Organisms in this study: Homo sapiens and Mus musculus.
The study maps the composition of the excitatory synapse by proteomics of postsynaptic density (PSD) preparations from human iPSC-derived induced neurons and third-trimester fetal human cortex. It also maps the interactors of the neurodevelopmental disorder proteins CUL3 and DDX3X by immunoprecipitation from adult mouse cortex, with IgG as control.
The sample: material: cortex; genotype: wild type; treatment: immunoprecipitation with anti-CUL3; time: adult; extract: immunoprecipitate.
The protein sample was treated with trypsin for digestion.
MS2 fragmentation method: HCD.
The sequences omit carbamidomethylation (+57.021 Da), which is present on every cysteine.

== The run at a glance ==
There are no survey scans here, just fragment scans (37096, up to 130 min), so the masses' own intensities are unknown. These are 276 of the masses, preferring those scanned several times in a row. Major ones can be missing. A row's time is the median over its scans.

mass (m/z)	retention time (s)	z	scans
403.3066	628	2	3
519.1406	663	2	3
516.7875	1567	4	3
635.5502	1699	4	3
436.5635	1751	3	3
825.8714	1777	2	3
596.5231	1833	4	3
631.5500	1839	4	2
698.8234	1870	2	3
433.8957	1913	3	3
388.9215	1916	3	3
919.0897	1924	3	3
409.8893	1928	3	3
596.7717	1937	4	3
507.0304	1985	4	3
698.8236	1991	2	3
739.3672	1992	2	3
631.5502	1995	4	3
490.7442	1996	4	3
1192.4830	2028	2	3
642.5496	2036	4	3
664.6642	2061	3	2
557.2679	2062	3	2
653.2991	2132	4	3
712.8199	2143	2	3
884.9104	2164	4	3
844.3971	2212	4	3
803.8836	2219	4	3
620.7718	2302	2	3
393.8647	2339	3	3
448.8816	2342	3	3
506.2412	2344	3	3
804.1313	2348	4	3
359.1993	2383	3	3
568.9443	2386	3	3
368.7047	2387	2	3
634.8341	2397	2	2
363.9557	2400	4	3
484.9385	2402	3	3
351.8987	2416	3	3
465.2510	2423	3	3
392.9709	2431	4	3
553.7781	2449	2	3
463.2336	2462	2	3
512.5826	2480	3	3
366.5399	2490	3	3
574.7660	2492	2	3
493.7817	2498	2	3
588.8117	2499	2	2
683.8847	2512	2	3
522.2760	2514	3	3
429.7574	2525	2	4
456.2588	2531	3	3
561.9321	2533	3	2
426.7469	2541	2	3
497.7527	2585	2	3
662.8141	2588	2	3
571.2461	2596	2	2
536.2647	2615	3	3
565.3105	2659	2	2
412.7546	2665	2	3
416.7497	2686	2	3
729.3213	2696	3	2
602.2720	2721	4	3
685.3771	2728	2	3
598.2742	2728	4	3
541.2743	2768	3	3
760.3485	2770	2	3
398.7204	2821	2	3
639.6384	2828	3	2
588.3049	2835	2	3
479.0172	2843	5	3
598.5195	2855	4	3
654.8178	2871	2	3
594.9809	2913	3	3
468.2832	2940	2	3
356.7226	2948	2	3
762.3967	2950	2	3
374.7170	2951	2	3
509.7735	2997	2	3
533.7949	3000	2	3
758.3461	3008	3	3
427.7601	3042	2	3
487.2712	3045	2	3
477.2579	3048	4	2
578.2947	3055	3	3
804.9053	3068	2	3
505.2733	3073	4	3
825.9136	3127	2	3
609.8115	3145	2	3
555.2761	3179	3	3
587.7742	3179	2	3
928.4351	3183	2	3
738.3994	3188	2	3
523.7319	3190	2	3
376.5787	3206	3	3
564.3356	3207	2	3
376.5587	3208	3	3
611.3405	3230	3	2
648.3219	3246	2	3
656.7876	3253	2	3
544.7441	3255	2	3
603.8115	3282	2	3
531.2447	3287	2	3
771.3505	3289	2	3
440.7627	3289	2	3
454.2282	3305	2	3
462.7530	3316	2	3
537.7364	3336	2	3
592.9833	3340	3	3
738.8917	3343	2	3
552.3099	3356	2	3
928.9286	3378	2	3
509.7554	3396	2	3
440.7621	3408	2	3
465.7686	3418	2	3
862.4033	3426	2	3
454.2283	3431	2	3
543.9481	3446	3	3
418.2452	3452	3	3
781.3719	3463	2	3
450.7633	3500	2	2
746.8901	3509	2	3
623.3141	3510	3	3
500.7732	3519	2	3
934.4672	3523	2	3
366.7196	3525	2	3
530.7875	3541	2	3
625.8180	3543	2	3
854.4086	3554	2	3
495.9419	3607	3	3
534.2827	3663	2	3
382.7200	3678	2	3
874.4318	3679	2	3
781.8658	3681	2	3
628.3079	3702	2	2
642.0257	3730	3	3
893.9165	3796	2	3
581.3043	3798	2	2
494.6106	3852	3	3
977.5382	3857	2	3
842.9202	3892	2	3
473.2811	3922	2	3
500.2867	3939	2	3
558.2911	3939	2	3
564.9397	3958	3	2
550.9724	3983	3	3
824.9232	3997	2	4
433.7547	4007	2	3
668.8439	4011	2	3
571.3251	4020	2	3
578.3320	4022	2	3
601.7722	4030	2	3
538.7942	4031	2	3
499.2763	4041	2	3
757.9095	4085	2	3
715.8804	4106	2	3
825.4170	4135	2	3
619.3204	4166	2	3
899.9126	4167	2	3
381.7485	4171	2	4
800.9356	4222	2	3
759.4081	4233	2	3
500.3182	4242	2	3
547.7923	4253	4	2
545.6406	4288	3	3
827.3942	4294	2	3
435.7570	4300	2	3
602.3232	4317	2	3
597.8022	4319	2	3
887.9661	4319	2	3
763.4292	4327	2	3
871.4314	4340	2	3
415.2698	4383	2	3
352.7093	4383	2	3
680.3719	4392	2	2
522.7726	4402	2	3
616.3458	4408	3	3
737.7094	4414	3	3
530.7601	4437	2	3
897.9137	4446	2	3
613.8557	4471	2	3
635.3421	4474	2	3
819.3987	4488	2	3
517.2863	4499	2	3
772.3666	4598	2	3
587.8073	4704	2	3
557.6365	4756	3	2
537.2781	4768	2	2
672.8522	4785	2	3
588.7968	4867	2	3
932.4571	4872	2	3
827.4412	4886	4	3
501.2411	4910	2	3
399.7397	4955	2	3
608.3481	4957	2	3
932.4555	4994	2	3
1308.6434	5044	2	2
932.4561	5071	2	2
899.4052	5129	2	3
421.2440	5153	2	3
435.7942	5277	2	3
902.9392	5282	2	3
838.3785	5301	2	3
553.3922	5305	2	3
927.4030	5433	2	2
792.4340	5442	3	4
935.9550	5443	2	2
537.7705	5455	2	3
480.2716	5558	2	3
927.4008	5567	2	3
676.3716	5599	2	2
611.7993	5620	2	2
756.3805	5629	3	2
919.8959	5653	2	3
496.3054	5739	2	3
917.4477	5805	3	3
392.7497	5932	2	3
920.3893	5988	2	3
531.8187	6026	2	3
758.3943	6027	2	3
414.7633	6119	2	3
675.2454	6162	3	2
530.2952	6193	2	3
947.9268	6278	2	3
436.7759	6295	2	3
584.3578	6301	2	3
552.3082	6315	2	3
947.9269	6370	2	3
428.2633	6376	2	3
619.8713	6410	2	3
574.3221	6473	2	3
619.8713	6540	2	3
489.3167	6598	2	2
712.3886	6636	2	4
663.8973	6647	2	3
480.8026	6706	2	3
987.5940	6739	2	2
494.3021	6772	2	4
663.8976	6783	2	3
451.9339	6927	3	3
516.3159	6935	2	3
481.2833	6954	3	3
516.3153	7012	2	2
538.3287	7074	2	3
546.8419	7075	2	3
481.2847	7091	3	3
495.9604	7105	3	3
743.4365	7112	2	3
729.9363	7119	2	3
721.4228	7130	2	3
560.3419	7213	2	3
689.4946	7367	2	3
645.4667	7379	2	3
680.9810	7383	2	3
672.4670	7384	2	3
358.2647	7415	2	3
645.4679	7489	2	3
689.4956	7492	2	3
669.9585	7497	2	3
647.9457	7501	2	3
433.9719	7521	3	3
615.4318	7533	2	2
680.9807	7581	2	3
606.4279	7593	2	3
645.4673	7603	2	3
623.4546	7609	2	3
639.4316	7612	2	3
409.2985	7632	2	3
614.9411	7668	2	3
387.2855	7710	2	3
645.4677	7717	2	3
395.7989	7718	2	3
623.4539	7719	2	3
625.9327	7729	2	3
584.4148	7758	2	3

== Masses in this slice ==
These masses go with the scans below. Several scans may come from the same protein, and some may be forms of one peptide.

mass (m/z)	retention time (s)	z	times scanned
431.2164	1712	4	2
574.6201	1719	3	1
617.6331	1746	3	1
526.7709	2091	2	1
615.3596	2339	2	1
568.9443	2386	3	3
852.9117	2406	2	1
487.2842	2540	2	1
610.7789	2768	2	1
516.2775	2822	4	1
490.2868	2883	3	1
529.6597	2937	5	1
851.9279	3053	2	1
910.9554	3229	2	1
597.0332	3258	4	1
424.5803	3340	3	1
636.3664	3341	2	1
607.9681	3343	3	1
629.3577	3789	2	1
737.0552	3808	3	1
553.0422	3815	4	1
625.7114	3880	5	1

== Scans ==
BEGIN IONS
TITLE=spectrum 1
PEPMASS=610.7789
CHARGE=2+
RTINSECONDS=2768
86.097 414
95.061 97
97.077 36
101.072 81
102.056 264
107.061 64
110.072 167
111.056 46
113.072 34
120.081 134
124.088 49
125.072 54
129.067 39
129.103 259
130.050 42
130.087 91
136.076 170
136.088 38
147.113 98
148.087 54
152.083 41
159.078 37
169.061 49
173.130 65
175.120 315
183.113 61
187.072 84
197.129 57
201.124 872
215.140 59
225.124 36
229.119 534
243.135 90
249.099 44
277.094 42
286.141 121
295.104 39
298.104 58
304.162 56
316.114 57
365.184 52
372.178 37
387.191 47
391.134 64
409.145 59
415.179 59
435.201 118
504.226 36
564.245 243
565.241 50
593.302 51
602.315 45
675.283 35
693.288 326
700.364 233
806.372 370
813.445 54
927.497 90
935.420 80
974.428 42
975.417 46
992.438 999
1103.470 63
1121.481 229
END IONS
Proposed peptide: VEGELEEMER
Est. probability: 99%
Could also be: none
Assignments: 86.097 = L/I immonium, 102.056 = E immonium, 159.078 = EG-CO internal, 169.061 = EG-H2O internal, 175.120 = y1, 187.072 = EG internal, 201.124 = a2, 215.140 = EL-CO internal, 225.124 = EL-H2O internal, 229.119 = b2, 243.135 = EL internal, 286.141 = b3, 298.104 = EGE-H2O internal, 304.162 = y2, 316.114 = EGE internal, 372.178 = ELE internal, 387.191 = a4, 415.179 = b4, 435.201 = y3, 564.245 = y4, 675.283 = y5-H2O, 693.288 = y5, 806.372 = y6, 935.420 = y7, 974.428 = y8-H2O, 975.417 = y8-NH3, 992.438 = y8, 1103.470 = y9-H2O, 1121.481 = y9

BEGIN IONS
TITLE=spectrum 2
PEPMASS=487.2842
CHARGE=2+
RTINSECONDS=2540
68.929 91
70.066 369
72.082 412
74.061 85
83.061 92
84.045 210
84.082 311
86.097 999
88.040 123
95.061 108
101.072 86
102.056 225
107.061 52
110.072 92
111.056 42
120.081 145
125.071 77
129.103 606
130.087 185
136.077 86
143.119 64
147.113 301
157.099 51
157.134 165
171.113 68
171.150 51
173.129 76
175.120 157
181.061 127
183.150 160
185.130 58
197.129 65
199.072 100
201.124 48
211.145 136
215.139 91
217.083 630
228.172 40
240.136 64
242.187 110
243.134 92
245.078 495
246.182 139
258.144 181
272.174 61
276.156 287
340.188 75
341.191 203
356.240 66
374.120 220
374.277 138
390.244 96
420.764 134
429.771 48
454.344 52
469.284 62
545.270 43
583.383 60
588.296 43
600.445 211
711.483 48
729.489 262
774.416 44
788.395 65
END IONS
Proposed peptide: DEELLKVK
Est. probability: 99%
Could also be: none
Assignments: 72.082 = V immonium, 84.045 = E-H2O immonium, 84.082 = K-NH3 immonium, 86.097 = L/I immonium, 88.040 = a1, 102.056 = E immonium, 129.103 = y1-H2O, 130.087 = y1-NH3, 147.113 = y1, 215.139 = EL-CO internal, 217.083 = a2, 228.172 = y2-H2O, 242.187 = LK internal, 243.134 = EL internal, 245.078 = b2, 246.182 = y2, 356.240 = y6-H2O++, 374.120 = b3, 374.277 = y3, 420.764 = y7-H2O++, 429.771 = y7++, 454.344 = LLKV internal, 600.445 = y5, 711.483 = y6-H2O, 729.489 = y6

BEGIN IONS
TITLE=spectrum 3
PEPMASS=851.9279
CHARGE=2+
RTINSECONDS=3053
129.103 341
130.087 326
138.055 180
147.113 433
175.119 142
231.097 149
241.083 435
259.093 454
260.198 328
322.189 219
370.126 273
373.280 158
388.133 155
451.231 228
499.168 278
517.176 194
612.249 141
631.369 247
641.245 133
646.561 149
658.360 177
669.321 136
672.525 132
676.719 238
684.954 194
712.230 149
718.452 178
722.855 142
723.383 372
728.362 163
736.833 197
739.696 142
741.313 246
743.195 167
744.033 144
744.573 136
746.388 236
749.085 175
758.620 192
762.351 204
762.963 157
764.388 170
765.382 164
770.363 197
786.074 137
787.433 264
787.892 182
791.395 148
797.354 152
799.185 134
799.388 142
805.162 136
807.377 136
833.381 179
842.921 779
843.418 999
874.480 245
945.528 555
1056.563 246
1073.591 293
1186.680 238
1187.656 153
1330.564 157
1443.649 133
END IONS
Proposed peptide: Q[Deamidated]EEELQAKDEELLK
Est. probability: 99%
Could also be: none
Assignments: 129.103 = y1-H2O, 130.087 = y1-NH3, 147.113 = y1, 231.097 = a2, 241.083 = b2-H2O, 259.093 = b2, 260.198 = y2, 370.126 = b3-H2O, 373.280 = y3, 388.133 = b3, 499.168 = b4-H2O, 517.176 = b4, 612.249 = b5-H2O, 631.369 = y5, 658.360 = y11++, 746.388 = y6, 770.363 = b13-NH3++, 842.921 = precursor-H2O++, 843.418 = precursor-NH3++, 874.480 = y7, 945.528 = y8, 1056.563 = y9-NH3, 1073.591 = y9, 1186.680 = y10, 1330.564 = b11, 1443.649 = b12

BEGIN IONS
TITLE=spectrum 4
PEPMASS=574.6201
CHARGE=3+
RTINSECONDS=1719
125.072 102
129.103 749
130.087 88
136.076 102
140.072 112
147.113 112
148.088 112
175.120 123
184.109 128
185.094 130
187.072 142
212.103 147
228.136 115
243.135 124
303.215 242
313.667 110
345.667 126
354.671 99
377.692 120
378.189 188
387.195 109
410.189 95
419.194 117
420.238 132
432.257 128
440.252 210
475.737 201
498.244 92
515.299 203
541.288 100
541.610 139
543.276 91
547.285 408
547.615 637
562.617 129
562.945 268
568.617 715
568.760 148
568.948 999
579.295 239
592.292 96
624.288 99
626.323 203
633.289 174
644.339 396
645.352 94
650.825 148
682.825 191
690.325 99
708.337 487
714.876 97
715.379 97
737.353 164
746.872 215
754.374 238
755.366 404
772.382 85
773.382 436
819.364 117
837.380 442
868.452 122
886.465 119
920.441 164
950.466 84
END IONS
Proposed peptide: QTKVEGELEEM[Oxidation]ERK
Est. probability: 99%
Could also be: none
Assignments: 129.103 = y1-H2O, 130.087 = y1-NH3, 147.113 = y1, 187.072 = EG internal, 212.103 = b2-H2O, 243.135 = EL internal, 303.215 = y2, 345.667 = y5-H2O++, 354.671 = y5++, 377.692 = b7-H2O++, 387.195 = y6-CH4SO++, 410.189 = y6-H2O++, 419.194 = y6++, 432.257 = y3, 440.252 = b4-NH3, 475.737 = y7++, 515.299 = y4-CH4SO, 568.617 = precursor-H2O+++, 568.948 = precursor-NH3+++, 579.295 = y4, 624.288 = y10-H2O++, 626.323 = b6-NH3, 633.289 = y10++, 644.339 = y5-CH4SO, 650.825 = y11-CH4SO++, 682.825 = y11++, 690.325 = y5-H2O, 708.337 = y5, 714.876 = y12-CH4SO++, 715.379 = y12-CH4SO++ iso1, 746.872 = y12++, 754.374 = b7-H2O, 755.366 = b7-NH3, 772.382 = b7, 773.382 = y6-CH4SO, 819.364 = y6-H2O, 837.380 = y6, 868.452 = b8-NH3, 886.465 = y7-CH4SO, 950.466 = y7

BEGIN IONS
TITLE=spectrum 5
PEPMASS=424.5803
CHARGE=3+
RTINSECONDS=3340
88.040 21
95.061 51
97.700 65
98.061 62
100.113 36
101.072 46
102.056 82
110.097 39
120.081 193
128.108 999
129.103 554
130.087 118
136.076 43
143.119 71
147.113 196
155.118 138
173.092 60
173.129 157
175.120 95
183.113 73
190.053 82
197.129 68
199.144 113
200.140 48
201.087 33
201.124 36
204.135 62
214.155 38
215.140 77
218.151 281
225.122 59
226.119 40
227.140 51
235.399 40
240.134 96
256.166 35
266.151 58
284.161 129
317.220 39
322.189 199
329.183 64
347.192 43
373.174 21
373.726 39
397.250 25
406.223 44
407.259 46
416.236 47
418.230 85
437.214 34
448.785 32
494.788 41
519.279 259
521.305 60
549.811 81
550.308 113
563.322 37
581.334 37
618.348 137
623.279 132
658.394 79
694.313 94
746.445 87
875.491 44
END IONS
Proposed peptide: [Acetyl]-LQLEKVTAEAK
Est. probability: 85%
Could also be: none
Assignments: 101.072 = Q immonium, 102.056 = E immonium, 128.108 = a1, 129.103 = y1-H2O, 130.087 = y1-NH3, 147.113 = y1, 173.092 = TA internal, 200.140 = y2-H2O, 201.087 = AE internal, 201.124 = y2-NH3, 218.151 = y2, 256.166 = a2, 266.151 = b2-H2O, 284.161 = b2, 329.183 = y3-H2O, 347.192 = y3, 373.174 = TAEA internal, 373.726 = y7++, 397.250 = b3, 418.230 = y4, 494.788 = y9++, 519.279 = y5, 549.811 = y10-H2O++, 550.308 = y10-NH3++, 563.322 = b10++, 618.348 = y6, 746.445 = y7, 875.491 = y8

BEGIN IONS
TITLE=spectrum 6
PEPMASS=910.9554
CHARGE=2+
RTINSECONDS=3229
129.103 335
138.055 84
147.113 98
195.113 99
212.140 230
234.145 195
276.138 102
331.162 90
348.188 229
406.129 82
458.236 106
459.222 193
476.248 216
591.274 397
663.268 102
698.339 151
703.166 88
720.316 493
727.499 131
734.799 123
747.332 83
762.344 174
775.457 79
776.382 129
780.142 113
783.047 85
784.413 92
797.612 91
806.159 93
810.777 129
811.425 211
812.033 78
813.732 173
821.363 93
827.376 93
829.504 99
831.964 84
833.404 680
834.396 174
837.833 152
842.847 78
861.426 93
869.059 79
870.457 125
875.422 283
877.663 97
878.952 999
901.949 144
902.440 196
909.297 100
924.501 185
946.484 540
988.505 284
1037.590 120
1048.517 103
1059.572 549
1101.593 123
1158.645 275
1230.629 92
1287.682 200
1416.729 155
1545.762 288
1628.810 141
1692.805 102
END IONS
Proposed peptide: KM[Oxidation]EEEVLLLEDQNSK
Est. probability: 99%
Could also be: none
Assignments: 129.103 = y1-H2O, 147.113 = y1, 212.140 = b2-CH4SO, 234.145 = y2, 276.138 = b2, 331.162 = y3-NH3, 348.188 = y3, 406.129 = M[Oxidation]EE internal, 458.236 = y4-H2O, 459.222 = y4-NH3, 476.248 = y4, 591.274 = y5, 663.268 = b5, 698.339 = b6-CH4SO, 720.316 = y6, 762.344 = b6, 811.425 = b7-CH4SO, 833.404 = y7, 875.422 = b7, 878.952 = precursor-CH4SO++, 901.949 = precursor-H2O++, 902.440 = precursor-NH3++, 924.501 = b8-CH4SO, 946.484 = y8, 988.505 = b8, 1037.590 = b9-CH4SO, 1059.572 = y9, 1101.593 = b9, 1158.645 = y10, 1230.629 = b10, 1287.682 = y11, 1416.729 = y12, 1545.762 = y13, 1628.810 = y14-CH4SO, 1692.805 = y14

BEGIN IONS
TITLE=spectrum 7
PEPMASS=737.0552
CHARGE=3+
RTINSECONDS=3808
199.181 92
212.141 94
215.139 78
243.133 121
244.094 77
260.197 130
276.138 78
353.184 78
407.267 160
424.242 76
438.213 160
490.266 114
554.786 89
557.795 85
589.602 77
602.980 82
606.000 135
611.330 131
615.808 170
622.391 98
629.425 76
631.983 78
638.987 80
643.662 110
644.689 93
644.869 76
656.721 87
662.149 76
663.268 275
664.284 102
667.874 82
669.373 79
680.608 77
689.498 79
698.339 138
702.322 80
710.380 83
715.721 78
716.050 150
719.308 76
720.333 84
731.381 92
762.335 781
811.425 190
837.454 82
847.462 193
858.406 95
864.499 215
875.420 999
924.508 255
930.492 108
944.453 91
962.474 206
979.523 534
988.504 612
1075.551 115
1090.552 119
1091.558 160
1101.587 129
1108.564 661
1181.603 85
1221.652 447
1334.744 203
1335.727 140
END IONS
Compared with scan 6, the neutral mass is about 388.25 Da heavier. Shared peaks include that scan's b2, b5, b6, b7, b8 and b9. Moved by the same mass: scan 6's y2 to 622.391 (y5 here), y4 to 864.499 (y7 here), y5 to 979.523 (y8 here), y6 to 1108.564 (y9 here), y7 to 1221.652 (y10 here).
Proposed peptide: KM[Oxidation]EEEVLLLEDQNSKFIK
Est. probability: 99%
Could also be: none
Assignments: 212.141 = b2-CH4SO, 215.139 = LE-CO internal, 243.133 = LE internal, 244.094 = DQ internal, 260.197 = y2, 276.138 = b2, 407.267 = y3, 424.242 = y7-NH3++, 438.213 = b7++, 490.266 = y8++, 554.786 = y9++, 611.330 = y10++, 622.391 = y5, 663.268 = b5, 667.874 = y11++, 698.339 = b6-CH4SO, 715.721 = precursor-CH4SO+++, 716.050 = precursor-CH4SO+++ iso1, 731.381 = precursor-NH3+++, 762.335 = b6, 811.425 = b7-CH4SO, 847.462 = y7-NH3, 864.499 = y7, 875.420 = b7, 924.508 = b8-CH4SO, 979.523 = y8, 988.504 = b8, 1090.552 = y9-H2O, 1091.558 = y9-H2O iso1, 1101.587 = b9, 1108.564 = y9, 1221.652 = y10, 1334.744 = y11

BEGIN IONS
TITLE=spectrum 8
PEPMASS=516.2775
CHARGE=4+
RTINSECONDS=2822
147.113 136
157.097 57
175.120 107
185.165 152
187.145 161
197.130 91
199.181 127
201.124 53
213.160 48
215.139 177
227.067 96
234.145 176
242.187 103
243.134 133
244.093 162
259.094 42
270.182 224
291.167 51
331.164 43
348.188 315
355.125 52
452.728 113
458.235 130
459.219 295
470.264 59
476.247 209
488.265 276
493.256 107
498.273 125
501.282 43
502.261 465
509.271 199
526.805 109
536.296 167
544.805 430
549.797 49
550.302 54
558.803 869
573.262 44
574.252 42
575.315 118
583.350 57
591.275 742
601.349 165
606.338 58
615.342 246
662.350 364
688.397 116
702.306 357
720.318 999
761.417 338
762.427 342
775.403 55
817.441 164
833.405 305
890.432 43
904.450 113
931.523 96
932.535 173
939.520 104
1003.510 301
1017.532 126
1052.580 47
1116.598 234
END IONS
Relative to scan 6, this peptide measures about 241.18 Da heavier. Shared peaks include that scan's y1, y2, y3, y4, y5, y6 and y7. Shifted by that mass: that scan's b5 to 904.450 (b7 here), b6 to 1003.510 (b8 here), b7 to 1116.598 (b9 here).
Proposed peptide: IKKM[Oxidation]EEEVLLLEDQNSK
Est. probability: 99%
Could also be: none
Assignments: 147.113 = y1, 185.165 = VL-CO internal, 213.160 = VL internal, 215.139 = LE-CO internal, 234.145 = y2, 242.187 = b2, 243.134 = LE internal, 244.093 = DQ internal, 259.094 = EE internal, 331.164 = y3-NH3, 348.188 = y3, 452.728 = b7++, 458.235 = y4-H2O, 459.219 = y4-NH3, 476.247 = y4, 493.256 = b8-H2O++, 502.261 = b8++, 549.797 = b9-H2O++, 550.302 = b9-H2O++ iso1, 558.803 = b9++, 573.262 = y5-H2O, 574.252 = y5-NH3, 591.275 = y5, 606.338 = b10-H2O++, 615.342 = b10++, 702.306 = y6-H2O, 720.318 = y6, 775.403 = b6, 833.405 = y7, 904.450 = b7, 939.520 = b8-CH4SO, 1003.510 = b8, 1116.598 = b9

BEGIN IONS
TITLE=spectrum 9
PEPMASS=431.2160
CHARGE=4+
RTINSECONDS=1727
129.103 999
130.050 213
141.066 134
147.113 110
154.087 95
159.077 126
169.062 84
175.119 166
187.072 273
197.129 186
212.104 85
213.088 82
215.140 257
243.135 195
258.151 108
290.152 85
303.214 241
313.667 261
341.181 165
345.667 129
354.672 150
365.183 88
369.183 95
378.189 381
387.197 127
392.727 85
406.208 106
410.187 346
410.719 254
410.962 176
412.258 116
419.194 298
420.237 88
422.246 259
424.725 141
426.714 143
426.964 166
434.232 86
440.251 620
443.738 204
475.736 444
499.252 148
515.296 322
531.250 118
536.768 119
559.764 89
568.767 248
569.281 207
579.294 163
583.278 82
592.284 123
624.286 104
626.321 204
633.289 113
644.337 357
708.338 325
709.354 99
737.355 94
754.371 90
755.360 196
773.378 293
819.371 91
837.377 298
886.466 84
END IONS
The same neutral mass as scan 4, in a different charge state and at about the same time. Recurring here: that scan's y2, y4, y5, y5++, y6, y6++, y7++ and y10++.
Proposed peptide: QTKVEGELEEM[Oxidation]ERK
Est. probability: 99%
Could also be: none
Assignments: 129.103 = y1-H2O, 147.113 = y1, 159.077 = EG-CO internal, 169.062 = EG-H2O internal, 187.072 = EG internal, 212.104 = b2-H2O, 213.088 = b2-NH3, 215.140 = EL-CO internal, 243.135 = EL internal, 258.151 = y4-CH4SO++, 290.152 = y4++, 303.214 = y2, 341.181 = b3-NH3, 345.667 = y5-H2O++, 354.672 = y5++, 387.197 = y6-CH4SO++, 410.187 = y6-H2O++, 419.194 = y6++, 426.714 = precursor-H2O++++, 426.964 = precursor-NH3++++, 434.232 = b8-H2O++, 440.251 = b4-NH3, 443.738 = y7-CH4SO++, 475.736 = y7++, 515.296 = y4-CH4SO, 531.250 = y8-H2O++, 536.768 = y9-CH4SO++, 559.764 = y9-H2O++, 568.767 = y9++, 579.294 = y4, 624.286 = y10-H2O++, 626.321 = b6-NH3, 633.289 = y10++, 644.337 = y5-CH4SO, 708.338 = y5, 754.371 = b7-H2O, 755.360 = b7-NH3, 773.378 = y6-CH4SO, 819.371 = y6-H2O, 837.377 = y6, 886.466 = y7-CH4SO

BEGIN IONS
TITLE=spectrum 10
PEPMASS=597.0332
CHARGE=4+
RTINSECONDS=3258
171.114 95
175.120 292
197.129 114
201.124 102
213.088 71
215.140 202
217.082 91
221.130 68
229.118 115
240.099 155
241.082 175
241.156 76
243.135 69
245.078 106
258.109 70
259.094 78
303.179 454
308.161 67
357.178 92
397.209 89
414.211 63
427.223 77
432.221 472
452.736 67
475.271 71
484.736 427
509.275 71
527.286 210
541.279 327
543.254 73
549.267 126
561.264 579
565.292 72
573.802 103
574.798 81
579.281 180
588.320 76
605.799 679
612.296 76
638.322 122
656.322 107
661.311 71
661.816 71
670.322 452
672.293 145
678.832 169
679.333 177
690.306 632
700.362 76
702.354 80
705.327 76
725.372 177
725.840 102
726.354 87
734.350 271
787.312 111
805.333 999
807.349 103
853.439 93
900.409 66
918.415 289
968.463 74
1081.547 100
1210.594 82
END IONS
Proposed peptide: KM[Oxidation]QAHIQDLEEQLDEEEGAR
Est. probability: 99%
Could also be: none
Assignments: 175.120 = y1, 215.140 = LE-CO internal, 217.082 = DE-CO internal, 229.118 = b4-H2O++, 240.099 = EQ-H2O internal, 241.082 = EE-H2O internal, 243.135 = LE internal, 245.078 = DE internal, 258.109 = EQ internal, 259.094 = EE internal, 303.179 = y3, 357.178 = IQD internal, 414.211 = y4-H2O, 427.223 = b7++, 432.221 = y4, 484.736 = b8++, 541.279 = b9++, 543.254 = y5-H2O, 561.264 = y5, 605.799 = b10++, 612.296 = b5, 661.311 = y17+++, 670.322 = b11++, 672.293 = y6-H2O, 690.306 = y6, 725.372 = b6, 725.840 = b12-NH3++, 734.350 = b12++, 805.333 = y7, 853.439 = b7, 900.409 = y8-H2O, 918.415 = y8, 968.463 = b8, 1081.547 = b9, 1210.594 = b10

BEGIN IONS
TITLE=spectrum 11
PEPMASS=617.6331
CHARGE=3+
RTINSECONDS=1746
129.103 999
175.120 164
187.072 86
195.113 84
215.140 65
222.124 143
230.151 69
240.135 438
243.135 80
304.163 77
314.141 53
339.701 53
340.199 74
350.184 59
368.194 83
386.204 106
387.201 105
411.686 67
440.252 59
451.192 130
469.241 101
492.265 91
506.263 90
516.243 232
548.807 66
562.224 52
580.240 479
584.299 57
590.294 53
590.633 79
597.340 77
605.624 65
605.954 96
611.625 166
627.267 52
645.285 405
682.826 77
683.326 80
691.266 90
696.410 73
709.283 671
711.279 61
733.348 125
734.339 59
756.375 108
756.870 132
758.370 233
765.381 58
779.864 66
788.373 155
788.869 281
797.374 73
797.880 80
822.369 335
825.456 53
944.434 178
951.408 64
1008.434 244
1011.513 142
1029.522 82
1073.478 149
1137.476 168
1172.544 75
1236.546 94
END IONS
Proposed peptide: EKQTKVEGELEEM[Oxidation]ER
Est. probability: 99%
Could also be: none
Assignments: 175.120 = y1, 187.072 = EG internal, 215.140 = EL-CO internal, 230.151 = a2, 240.135 = b2-H2O, 243.135 = EL internal, 304.163 = y2, 368.194 = b3-H2O, 386.204 = b3, 387.201 = y3-CH4SO, 411.686 = y6++, 469.241 = b4-H2O, 506.263 = b9-H2O++, 516.243 = y4-CH4SO, 562.224 = y4-H2O, 580.240 = y4, 597.340 = b5-H2O, 611.625 = precursor-H2O+++, 645.285 = y5-CH4SO, 682.826 = y11++, 683.326 = y11++ iso1, 691.266 = y5-H2O, 696.410 = b6-H2O, 709.283 = y5, 733.348 = y12++, 758.370 = y6-CH4SO, 765.381 = y13-CH4SO++, 788.373 = y13-H2O++, 788.869 = y13-NH3++, 797.374 = y13++, 797.880 = y13++ iso1, 822.369 = y6, 825.456 = b7-H2O, 944.434 = y8-CH4SO, 951.408 = y7, 1008.434 = y8, 1011.513 = b9-H2O, 1029.522 = b9, 1073.478 = y9-CH4SO, 1137.476 = y9, 1172.544 = y10-CH4SO, 1236.546 = y10

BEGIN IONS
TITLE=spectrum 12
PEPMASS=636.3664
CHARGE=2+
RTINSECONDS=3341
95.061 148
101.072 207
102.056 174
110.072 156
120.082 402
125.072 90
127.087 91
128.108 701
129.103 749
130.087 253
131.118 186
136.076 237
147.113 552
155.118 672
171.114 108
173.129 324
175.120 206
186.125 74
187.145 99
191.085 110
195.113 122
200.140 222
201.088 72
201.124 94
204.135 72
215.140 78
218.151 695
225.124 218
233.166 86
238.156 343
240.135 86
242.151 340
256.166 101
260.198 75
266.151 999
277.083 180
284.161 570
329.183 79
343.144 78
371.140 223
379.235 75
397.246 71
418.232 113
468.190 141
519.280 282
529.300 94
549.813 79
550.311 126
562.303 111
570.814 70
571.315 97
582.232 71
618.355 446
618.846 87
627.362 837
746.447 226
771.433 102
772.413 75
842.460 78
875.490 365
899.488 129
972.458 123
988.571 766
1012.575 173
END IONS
Same neutral mass as scan 5, in a different charge state and at about the same time. Shared peaks include scan 5's b3, y1, y2, y4, y5, y6, y7 and y8.
Proposed peptide: [Acetyl]-LQLEKVTAEAK
Est. probability: 90%
Could also be: none
Assignments: 101.072 = Q immonium, 102.056 = E immonium, 128.108 = a1, 129.103 = y1-H2O, 130.087 = y1-NH3, 147.113 = y1, 200.140 = y2-H2O, 201.088 = AE internal, 201.124 = y2-NH3, 218.151 = y2, 242.151 = QL internal, 256.166 = a2, 266.151 = b2-H2O, 284.161 = b2, 329.183 = y3-H2O, 379.235 = b3-H2O, 397.246 = b3, 418.232 = y4, 519.280 = y5, 549.813 = y10-H2O++, 550.311 = y10-NH3++, 618.355 = y6, 627.362 = precursor-H2O++, 746.447 = y7, 875.490 = y8, 988.571 = y9

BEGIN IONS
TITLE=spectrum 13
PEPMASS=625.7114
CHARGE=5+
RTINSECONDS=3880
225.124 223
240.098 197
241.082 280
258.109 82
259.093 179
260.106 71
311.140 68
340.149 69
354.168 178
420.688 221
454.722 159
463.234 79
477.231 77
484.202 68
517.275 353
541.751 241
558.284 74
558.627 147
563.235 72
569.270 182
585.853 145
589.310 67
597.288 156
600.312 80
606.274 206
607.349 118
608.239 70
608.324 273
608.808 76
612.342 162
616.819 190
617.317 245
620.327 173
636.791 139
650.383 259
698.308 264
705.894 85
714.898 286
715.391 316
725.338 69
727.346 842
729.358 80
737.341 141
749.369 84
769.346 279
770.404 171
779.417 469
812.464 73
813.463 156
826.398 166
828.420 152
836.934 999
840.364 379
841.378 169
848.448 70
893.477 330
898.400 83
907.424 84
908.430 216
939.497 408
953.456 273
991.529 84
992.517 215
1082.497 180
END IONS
Proposed peptide: M[Oxidation]QAHIQDLEEQLDEEEGARQKLQLEK
Est. probability: 98%
Could also be: none
Assignments: 240.098 = EQ-H2O internal, 241.082 = EE-H2O internal, 258.109 = EQ internal, 259.093 = EE internal, 354.168 = b6-H2O++, 420.688 = b7++, 477.231 = b8++, 484.202 = b4, 541.751 = b9++, 558.284 = y14+++, 585.853 = y10++, 597.288 = b5, 606.274 = b10++, 650.383 = y11++, 705.894 = y12-H2O++, 714.898 = y12++, 725.338 = b6, 770.404 = y13-H2O++, 779.417 = y13++, 828.420 = y14-NH3++, 836.934 = y14++, 840.364 = b7, 893.477 = y15++, 953.456 = b8, 1082.497 = b9

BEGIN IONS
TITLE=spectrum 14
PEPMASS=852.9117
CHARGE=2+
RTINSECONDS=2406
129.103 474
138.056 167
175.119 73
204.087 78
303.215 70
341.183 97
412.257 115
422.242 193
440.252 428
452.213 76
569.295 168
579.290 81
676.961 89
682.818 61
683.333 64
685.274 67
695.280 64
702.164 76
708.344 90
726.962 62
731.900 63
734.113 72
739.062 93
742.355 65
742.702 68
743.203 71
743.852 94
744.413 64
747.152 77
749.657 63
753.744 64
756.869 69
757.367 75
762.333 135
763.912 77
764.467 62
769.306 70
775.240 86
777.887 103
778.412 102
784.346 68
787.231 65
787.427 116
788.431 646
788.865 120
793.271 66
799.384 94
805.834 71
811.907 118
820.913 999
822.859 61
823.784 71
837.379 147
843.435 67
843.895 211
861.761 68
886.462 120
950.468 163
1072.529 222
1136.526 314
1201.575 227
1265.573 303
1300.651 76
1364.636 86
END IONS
Relative to scan 9, the neutral mass is about 17.03 Da lighter. Shared peaks include scan 9's y2, y4, y5 and y6.
Proposed peptide: [Gln->pyro-Glu]-QTKVEGELEEM[Oxidation]ERK
Est. probability: 99%
Could also be: none
Assignments: 129.103 = y1-H2O, 303.215 = y2, 341.183 = b3, 412.257 = a4, 422.242 = b4-H2O, 440.252 = b4, 569.295 = b5, 579.290 = y4, 682.818 = y11++, 708.344 = y5, 820.913 = precursor-CH4SO++, 837.379 = y6, 886.462 = y7-CH4SO, 950.468 = y7, 1072.529 = y9-CH4SO, 1136.526 = y9, 1201.575 = y10-CH4SO, 1265.573 = y10, 1364.636 = y11

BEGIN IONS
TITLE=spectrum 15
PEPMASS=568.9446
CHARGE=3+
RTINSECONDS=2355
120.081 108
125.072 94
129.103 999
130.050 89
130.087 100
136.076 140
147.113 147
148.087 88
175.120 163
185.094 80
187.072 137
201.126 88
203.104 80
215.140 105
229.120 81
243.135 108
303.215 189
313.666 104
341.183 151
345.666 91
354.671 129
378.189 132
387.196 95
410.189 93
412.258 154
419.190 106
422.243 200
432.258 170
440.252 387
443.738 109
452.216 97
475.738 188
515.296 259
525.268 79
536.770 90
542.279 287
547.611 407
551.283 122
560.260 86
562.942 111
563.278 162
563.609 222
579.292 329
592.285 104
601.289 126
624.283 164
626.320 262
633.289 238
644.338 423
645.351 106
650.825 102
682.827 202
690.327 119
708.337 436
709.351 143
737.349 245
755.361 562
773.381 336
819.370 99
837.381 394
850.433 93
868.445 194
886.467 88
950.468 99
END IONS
Same neutral mass as scan 14, at another charge. Recurring here: that scan's b3, b4, y2, y4, y5, y6, y7 and y11++.
Proposed peptide: [Gln->pyro-Glu]-QTKVEGELEEM[Oxidation]ERK
Est. probability: 99%
Could also be: none
Assignments: 129.103 = y1-H2O, 130.087 = y1-NH3, 147.113 = y1, 185.094 = a2, 187.072 = EG internal, 201.126 = VE-CO internal, 215.140 = EL-CO internal, 229.120 = VE internal, 243.135 = EL internal, 303.215 = y2, 313.666 = b6++, 341.183 = b3, 345.666 = y5-H2O++, 354.671 = y5++, 378.189 = b7++, 387.196 = y6-CH4SO++, 410.189 = y6-H2O++, 412.258 = a4, 419.190 = y6++, 422.243 = b4-H2O, 432.258 = y3, 440.252 = b4, 443.738 = y7-CH4SO++, 475.738 = y7++, 515.296 = y4-CH4SO, 547.611 = precursor-CH4SO+++, 551.283 = b5-H2O, 560.260 = y9-NH3++, 562.942 = precursor-H2O+++, 563.278 = precursor-H2O+++ iso1, 563.609 = precursor-H2O+++ iso2, 579.292 = y4, 601.289 = y10-CH4SO++, 624.283 = y10-H2O++, 626.320 = b6, 633.289 = y10++, 644.338 = y5-CH4SO, 650.825 = y11-CH4SO++, 682.827 = y11++, 690.327 = y5-H2O, 708.337 = y5, 737.349 = b7-H2O, 755.361 = b7, 773.381 = y6-CH4SO, 819.370 = y6-H2O, 837.381 = y6, 850.433 = b8-H2O, 868.445 = b8, 886.467 = y7-CH4SO, 950.468 = y7

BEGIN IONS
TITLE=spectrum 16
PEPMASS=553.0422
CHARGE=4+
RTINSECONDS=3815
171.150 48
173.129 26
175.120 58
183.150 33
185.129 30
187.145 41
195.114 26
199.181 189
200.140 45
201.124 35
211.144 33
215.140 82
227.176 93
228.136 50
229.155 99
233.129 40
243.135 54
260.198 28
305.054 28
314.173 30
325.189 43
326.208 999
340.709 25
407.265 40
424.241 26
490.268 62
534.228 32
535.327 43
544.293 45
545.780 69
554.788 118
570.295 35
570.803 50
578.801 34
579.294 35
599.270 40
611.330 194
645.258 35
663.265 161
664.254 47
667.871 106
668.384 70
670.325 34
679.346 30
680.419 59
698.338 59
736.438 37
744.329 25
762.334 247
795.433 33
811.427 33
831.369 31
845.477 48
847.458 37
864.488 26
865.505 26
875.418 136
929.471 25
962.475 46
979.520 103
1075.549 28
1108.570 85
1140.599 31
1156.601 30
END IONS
The same neutral mass as scan 7, in a different charge state and at about the same time. The peaks in common include scan 7's y3, y7, y8, y8++, y9, y9++, y10++ and y11++.
Proposed peptide: KM[Oxidation]EEEVLLLEDQNSKFIK
Est. probability: 99%
Could also be: none
Assignments: 260.198 = y2, 407.265 = y3, 424.241 = y7-NH3++, 490.268 = y8++, 534.228 = b4, 545.780 = y9-H2O++, 554.788 = y9++, 599.270 = b5-CH4SO, 611.330 = y10++, 645.258 = b5-H2O, 663.265 = b5, 667.871 = y11++, 698.338 = b6-CH4SO, 736.438 = y6, 744.329 = b6-H2O, 762.334 = b6, 811.427 = b7-CH4SO, 847.458 = y7-NH3, 864.488 = y7, 875.418 = b7, 979.520 = y8, 1108.570 = y9

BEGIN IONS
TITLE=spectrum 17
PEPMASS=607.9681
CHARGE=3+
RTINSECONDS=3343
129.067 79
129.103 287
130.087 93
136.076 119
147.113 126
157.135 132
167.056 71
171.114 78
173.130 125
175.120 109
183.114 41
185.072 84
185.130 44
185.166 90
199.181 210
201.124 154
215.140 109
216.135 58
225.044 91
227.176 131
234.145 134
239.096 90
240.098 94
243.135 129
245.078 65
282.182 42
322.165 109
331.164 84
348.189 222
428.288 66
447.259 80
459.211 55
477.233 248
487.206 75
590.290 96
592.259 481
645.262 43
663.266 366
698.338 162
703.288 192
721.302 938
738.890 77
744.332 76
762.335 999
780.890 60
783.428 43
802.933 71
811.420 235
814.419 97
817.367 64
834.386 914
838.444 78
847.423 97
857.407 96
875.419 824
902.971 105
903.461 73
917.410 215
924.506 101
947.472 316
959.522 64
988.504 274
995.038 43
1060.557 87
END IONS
Against scan 6, the neutral mass is about 0.99 Da heavier. Shared peaks include that scan's b5, b6, b7, b8, y1, y2 and y3. Moved by the same mass: that scan's y4 to 477.233, y5 to 592.259, y6 to 721.302, y7 to 834.386, y8 to 947.472.
Proposed peptide: KM[Oxidation]EEEVLLLEDQ[Deamidated]NSK
Est. probability: 95%
Could also be: none
Assignments: 129.103 = y1-H2O, 130.087 = y1-NH3, 147.113 = y1, 199.181 = LL-CO internal, 215.140 = LE-CO internal, 216.135 = y2-H2O, 227.176 = LL internal, 234.145 = y2, 243.135 = LE internal, 245.078 = ED internal, 331.164 = y3-NH3, 348.189 = y3, 477.233 = y4, 487.206 = EEEV internal, 592.259 = y5, 645.262 = b5-H2O, 663.266 = b5, 698.338 = b6-CH4SO, 703.288 = y6-H2O, 721.302 = y6, 744.332 = b6-H2O, 762.335 = b6, 811.420 = b7-CH4SO, 817.367 = y7-NH3, 834.386 = y7, 847.423 = a7, 857.407 = b7-H2O, 875.419 = b7, 924.506 = b8-CH4SO, 947.472 = y8, 988.504 = b8, 1060.557 = y9

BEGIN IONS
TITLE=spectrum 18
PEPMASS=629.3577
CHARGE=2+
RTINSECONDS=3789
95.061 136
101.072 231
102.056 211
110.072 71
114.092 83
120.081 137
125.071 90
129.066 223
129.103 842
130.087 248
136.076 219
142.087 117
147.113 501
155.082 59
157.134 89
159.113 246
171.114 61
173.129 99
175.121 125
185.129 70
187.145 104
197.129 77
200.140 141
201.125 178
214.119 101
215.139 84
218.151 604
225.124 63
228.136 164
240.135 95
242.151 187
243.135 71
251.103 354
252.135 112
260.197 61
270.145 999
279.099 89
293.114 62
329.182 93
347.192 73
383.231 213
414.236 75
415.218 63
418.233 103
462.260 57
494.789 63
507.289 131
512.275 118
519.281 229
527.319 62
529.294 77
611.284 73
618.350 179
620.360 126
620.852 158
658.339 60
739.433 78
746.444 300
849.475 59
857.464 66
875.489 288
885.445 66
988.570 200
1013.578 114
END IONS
Compared with scan 12, this peptide measures about 14.02 Da lighter. Shared peaks include that scan's y1, y2, y4, y5, y6, y7, y8 and y9. Moved by the same mass: scan 12's b2 to 270.145, b3 to 383.231.
Proposed peptide: [Formyl]-LQLEKVTAEAK
Est. probability: 90%
Could also be: none
Assignments: 101.072 = Q immonium, 102.056 = E immonium, 114.092 = a1, 129.103 = y1-H2O, 130.087 = y1-NH3, 142.087 = b1, 147.113 = y1, 200.140 = y2-H2O, 201.125 = y2-NH3, 215.139 = LE-CO internal, 218.151 = y2, 225.124 = LE-H2O internal, 242.151 = a2, 243.135 = LE internal, 252.135 = b2-H2O, 270.145 = b2, 329.182 = y3-H2O, 347.192 = y3, 383.231 = b3, 418.233 = y4, 494.789 = y9++, 512.275 = b4, 519.281 = y5, 618.350 = y6, 620.360 = precursor-H2O++, 620.852 = precursor-NH3++, 739.433 = b6, 746.444 = y7, 875.489 = y8, 988.570 = y9

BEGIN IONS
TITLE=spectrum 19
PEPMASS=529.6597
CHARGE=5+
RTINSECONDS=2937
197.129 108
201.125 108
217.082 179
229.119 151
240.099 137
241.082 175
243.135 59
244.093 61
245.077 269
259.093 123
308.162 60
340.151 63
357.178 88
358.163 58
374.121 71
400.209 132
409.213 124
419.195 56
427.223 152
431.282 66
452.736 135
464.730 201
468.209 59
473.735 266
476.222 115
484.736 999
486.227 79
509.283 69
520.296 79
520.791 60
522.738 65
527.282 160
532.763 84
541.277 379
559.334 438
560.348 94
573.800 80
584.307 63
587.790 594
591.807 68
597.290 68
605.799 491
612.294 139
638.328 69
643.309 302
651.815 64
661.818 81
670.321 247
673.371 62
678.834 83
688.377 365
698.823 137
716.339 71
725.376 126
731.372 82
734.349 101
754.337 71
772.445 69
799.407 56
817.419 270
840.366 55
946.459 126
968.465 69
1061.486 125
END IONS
Proposed peptide: KM[Oxidation]QAHIQDLEEQLDEEEGARQK via the M+3 peak
Est. probability: 95%
Could also be: none
Assignments: 217.082 = DE-CO internal, 229.119 = b4-H2O++, 241.082 = EE-H2O internal, 243.135 = LE internal, 244.093 = QD internal, 245.077 = DE internal, 259.093 = EE internal, 340.151 = DLE-H2O internal, 357.178 = IQD internal, 358.163 = DLE internal, 374.121 = DEE internal, 400.209 = y7-H2O++, 409.213 = y7++, 427.223 = b7++, 464.730 = y8-H2O++, 473.735 = y8++, 476.222 = b8-NH3++, 484.736 = b8++, 522.738 = y9-NH3++, 532.763 = b9-NH3++, 541.277 = b9++, 559.334 = y5, 587.790 = y10++, 597.290 = b10-NH3++, 605.799 = b10++, 612.294 = b5, 643.309 = y11-NH3++, 651.815 = y11++, 670.321 = b11++, 688.377 = y6, 716.339 = y12++, 725.376 = b6, 734.349 = b12++, 799.407 = y7-H2O, 817.419 = y7, 946.459 = y8, 968.465 = b8, 1061.486 = y9

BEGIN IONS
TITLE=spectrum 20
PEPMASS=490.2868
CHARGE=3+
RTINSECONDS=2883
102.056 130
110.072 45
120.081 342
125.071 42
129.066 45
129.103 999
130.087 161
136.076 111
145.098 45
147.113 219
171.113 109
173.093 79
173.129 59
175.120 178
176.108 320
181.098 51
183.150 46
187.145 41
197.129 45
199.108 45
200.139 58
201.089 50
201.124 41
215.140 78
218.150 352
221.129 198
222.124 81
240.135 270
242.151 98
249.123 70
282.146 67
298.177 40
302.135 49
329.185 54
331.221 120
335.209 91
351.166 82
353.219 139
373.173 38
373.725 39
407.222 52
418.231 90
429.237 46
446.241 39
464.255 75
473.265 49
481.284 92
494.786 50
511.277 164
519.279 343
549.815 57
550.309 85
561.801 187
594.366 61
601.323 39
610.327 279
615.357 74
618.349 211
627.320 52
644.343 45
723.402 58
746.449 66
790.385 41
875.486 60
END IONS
Against scan 5, the neutral mass is about 197.12 Da heavier. Recurring here: that scan's y2, y4, y5, y6, y7, y7++, y8 and y9++. Moved by the same mass: that scan's b3 to 594.366 (b5 here).
Proposed peptide: [Gln->pyro-Glu]-QKLQLEKVTAEAK
Est. probability: 99%
Could also be: none
Assignments: 102.056 = E immonium, 129.103 = y1-H2O, 130.087 = y1-NH3, 147.113 = y1, 200.139 = y2-H2O, 201.124 = y2-NH3, 218.150 = y2, 222.124 = b2-H2O, 240.135 = b2, 302.135 = TAE internal, 329.185 = y3-H2O, 335.209 = b3-H2O, 353.219 = b3, 373.173 = TAEA internal, 373.725 = y7++, 418.231 = y4, 429.237 = y8-H2O++, 464.255 = b4-NH3, 494.786 = y9++, 519.279 = y5, 549.815 = y10-H2O++, 550.309 = y10-NH3++, 594.366 = b5, 601.323 = y6-NH3, 615.357 = y11++, 618.349 = y6, 723.402 = b6, 746.449 = y7, 875.486 = y8

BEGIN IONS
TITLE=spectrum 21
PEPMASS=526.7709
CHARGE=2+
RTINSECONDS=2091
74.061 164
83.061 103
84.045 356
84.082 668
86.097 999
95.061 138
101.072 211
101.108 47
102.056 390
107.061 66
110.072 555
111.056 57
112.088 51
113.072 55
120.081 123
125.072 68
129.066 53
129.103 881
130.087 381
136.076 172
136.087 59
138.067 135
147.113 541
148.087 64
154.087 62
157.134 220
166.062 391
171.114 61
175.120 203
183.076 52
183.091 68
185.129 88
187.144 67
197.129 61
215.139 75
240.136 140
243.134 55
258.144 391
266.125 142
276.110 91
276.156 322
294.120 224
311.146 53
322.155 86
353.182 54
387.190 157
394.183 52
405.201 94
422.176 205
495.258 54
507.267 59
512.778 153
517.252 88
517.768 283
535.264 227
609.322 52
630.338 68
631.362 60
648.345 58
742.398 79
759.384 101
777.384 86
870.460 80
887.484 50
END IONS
Proposed peptide: [Formyl]-HQQLLEEK
Est. probability: 90%
Could also be: none
Assignments: 84.045 = E-H2O immonium, 84.082 = K-NH3 immonium, 86.097 = L/I immonium, 101.072 = Q immonium, 101.108 = K immonium, 102.056 = E immonium, 110.072 = H immonium, 129.103 = y1-H2O, 130.087 = y1-NH3, 138.067 = a1, 147.113 = y1, 166.062 = b1, 215.139 = LE-CO internal, 243.134 = LE internal, 258.144 = y2-H2O, 266.125 = a2, 276.110 = b2-H2O, 276.156 = y2, 294.120 = b2, 387.190 = y3-H2O, 394.183 = a3, 405.201 = y3, 422.176 = b3, 507.267 = a4, 517.252 = b4-H2O, 517.768 = precursor-H2O++, 535.264 = b4, 630.338 = b5-H2O, 631.362 = y5, 648.345 = b5, 742.398 = y6-NH3, 759.384 = b6-H2O, 777.384 = b6, 870.460 = y7-NH3, 887.484 = y7

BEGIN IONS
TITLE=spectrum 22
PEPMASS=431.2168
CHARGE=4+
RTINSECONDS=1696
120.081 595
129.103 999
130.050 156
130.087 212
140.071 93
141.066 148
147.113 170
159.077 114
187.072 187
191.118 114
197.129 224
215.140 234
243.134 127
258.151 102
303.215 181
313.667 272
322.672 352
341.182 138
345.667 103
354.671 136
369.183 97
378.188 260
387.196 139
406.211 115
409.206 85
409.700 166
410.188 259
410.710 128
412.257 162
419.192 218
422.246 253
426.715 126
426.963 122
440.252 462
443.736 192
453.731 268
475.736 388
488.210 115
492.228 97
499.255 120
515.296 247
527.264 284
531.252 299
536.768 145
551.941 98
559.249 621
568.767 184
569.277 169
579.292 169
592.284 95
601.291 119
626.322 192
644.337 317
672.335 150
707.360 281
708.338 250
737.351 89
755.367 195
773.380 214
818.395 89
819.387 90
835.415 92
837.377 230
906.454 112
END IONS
The same neutral mass as scan 4, at another charge and at about the same time. Recurring here: scan 4's y1, y2, y4, y5, y5++, y6, y6++ and y7++.
Proposed peptide: QTKVEGELEEM[Oxidation]ERK
Est. probability: 99%
Could also be: none
Assignments: 129.103 = y1-H2O, 130.087 = y1-NH3, 147.113 = y1, 303.215 = y2, 322.672 = y5-CH4SO++, 341.182 = b3-NH3, 345.667 = y5-H2O++, 354.671 = y5++, 387.196 = y6-CH4SO++, 410.188 = y6-H2O++, 419.192 = y6++, 426.715 = precursor-H2O++++, 426.963 = precursor-NH3++++, 440.252 = b4-NH3, 443.736 = y7-CH4SO++, 475.736 = y7++, 515.296 = y4-CH4SO, 531.252 = y8-H2O++, 536.768 = y9-CH4SO++, 568.767 = y9++, 579.292 = y4, 626.322 = b6-NH3, 644.337 = y5-CH4SO, 708.338 = y5, 755.367 = b7-NH3, 773.380 = y6-CH4SO, 837.377 = y6
Likely interfering peptide: ASRDEIFAQSKESEK, charge 4, m/z 431.97; its peaks: 159.077 = b2, 492.228 = y4, 559.249 = b5, 672.335 = b6, 707.360 = y6, 835.415 = y7, 906.454 = y8

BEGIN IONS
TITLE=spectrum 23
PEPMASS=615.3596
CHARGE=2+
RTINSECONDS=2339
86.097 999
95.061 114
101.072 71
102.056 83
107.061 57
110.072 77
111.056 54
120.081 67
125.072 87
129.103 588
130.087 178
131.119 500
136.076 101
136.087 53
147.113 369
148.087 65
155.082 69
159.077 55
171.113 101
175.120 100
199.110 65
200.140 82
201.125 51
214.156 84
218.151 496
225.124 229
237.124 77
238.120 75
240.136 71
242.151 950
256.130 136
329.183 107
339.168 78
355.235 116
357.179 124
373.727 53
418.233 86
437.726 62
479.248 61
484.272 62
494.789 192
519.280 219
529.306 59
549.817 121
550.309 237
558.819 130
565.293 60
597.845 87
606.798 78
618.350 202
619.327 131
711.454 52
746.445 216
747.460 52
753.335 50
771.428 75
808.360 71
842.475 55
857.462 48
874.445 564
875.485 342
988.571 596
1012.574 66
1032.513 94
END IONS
Compared with scan 18, this peptide measures about 28.00 Da lighter. The peaks in common include that scan's y2, y4, y5, y6, y7, y8, y9 and y9++. Shifted by that mass: scan 18's b2 to 242.151, b3 to 355.235.
Proposed peptide: LQLEKVTAEAK
Est. probability: 99%
Could also be: none
Assignments: 86.097 = L/I immonium, 101.072 = Q immonium, 102.056 = E immonium, 129.103 = y1-H2O, 130.087 = y1-NH3, 147.113 = y1, 200.140 = y2-H2O, 201.125 = y2-NH3, 214.156 = a2, 218.151 = y2, 225.124 = b2-NH3, 242.151 = b2, 329.183 = y3-H2O, 355.235 = b3, 373.727 = y7++, 418.233 = y4, 494.789 = y9++, 519.280 = y5, 549.817 = y10-H2O++, 550.309 = y10-NH3++, 558.819 = y10++, 618.350 = y6, 746.445 = y7, 875.485 = y8, 988.571 = y9, 1012.574 = b9
Likely interfering peptide: TPGTPGTPSYPR, charge 2, m/z 615.81; its peaks: 175.120 = y1, 199.110 = b2, 256.130 = b3, 357.179 = b4, 619.327 = y5, 874.445 = y8, 1032.513 = y10

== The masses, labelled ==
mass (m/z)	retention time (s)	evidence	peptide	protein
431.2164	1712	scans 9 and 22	QTKVEGELEEM[Oxidation]ERK	Myh10
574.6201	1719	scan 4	QTKVEGELEEM[Oxidation]ERK	Myh10
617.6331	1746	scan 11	EKQTKVEGELEEM[Oxidation]ER	Myh10
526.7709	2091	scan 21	[Formyl]-HQQLLEEK	Myh10
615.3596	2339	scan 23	LQLEKVTAEAK	Myh10 (or a close relative)
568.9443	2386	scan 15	[Gln->pyro-Glu]-QTKVEGELEEM[Oxidation]ERK	Myh10
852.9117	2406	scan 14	[Gln->pyro-Glu]-QTKVEGELEEM[Oxidation]ERK	Myh10
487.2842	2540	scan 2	DEELLKVK	Myh10
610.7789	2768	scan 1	VEGELEEMER	Myh10
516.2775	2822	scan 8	IKKM[Oxidation]EEEVLLLEDQNSK	Myh10
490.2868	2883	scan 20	[Gln->pyro-Glu]-QKLQLEKVTAEAK	Myh10 (or a close relative)
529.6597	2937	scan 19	KM[Oxidation]QAHIQDLEEQLDEEEGARQK via the M+3 peak	Myh10
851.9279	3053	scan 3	Q[Deamidated]EEELQAKDEELLK	Myh10
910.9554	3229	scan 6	KM[Oxidation]EEEVLLLEDQNSK	Myh10
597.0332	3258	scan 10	KM[Oxidation]QAHIQDLEEQLDEEEGAR	Myh10
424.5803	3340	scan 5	[Acetyl]-LQLEKVTAEAK	Myh10 (or a close relative)
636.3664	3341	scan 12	[Acetyl]-LQLEKVTAEAK	Myh10 (or a close relative)
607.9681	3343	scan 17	KM[Oxidation]EEEVLLLEDQ[Deamidated]NSK	Myh10
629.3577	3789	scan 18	[Formyl]-LQLEKVTAEAK	Myh10 (or a close relative)
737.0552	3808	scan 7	KM[Oxidation]EEEVLLLEDQNSKFIK	Myh10
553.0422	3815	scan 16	KM[Oxidation]EEEVLLLEDQNSKFIK	Myh10
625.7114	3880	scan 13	M[Oxidation]QAHIQDLEEQLDEEEGARQKLQLEK	Myh10

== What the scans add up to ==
- Scans 1, 2, 3, 4, 5, 6, 7, 8, 9, 10, 11, 12, 13, 14, 15, 16, 17, 18, 19, 20, 21, 22 and 23: 14 peptides of Myosin-10 (Myh10, Q61879). These scans cover residues 850-889 and 947-999 of its 1976 residues. 2 of the peptides could also come from a close relative.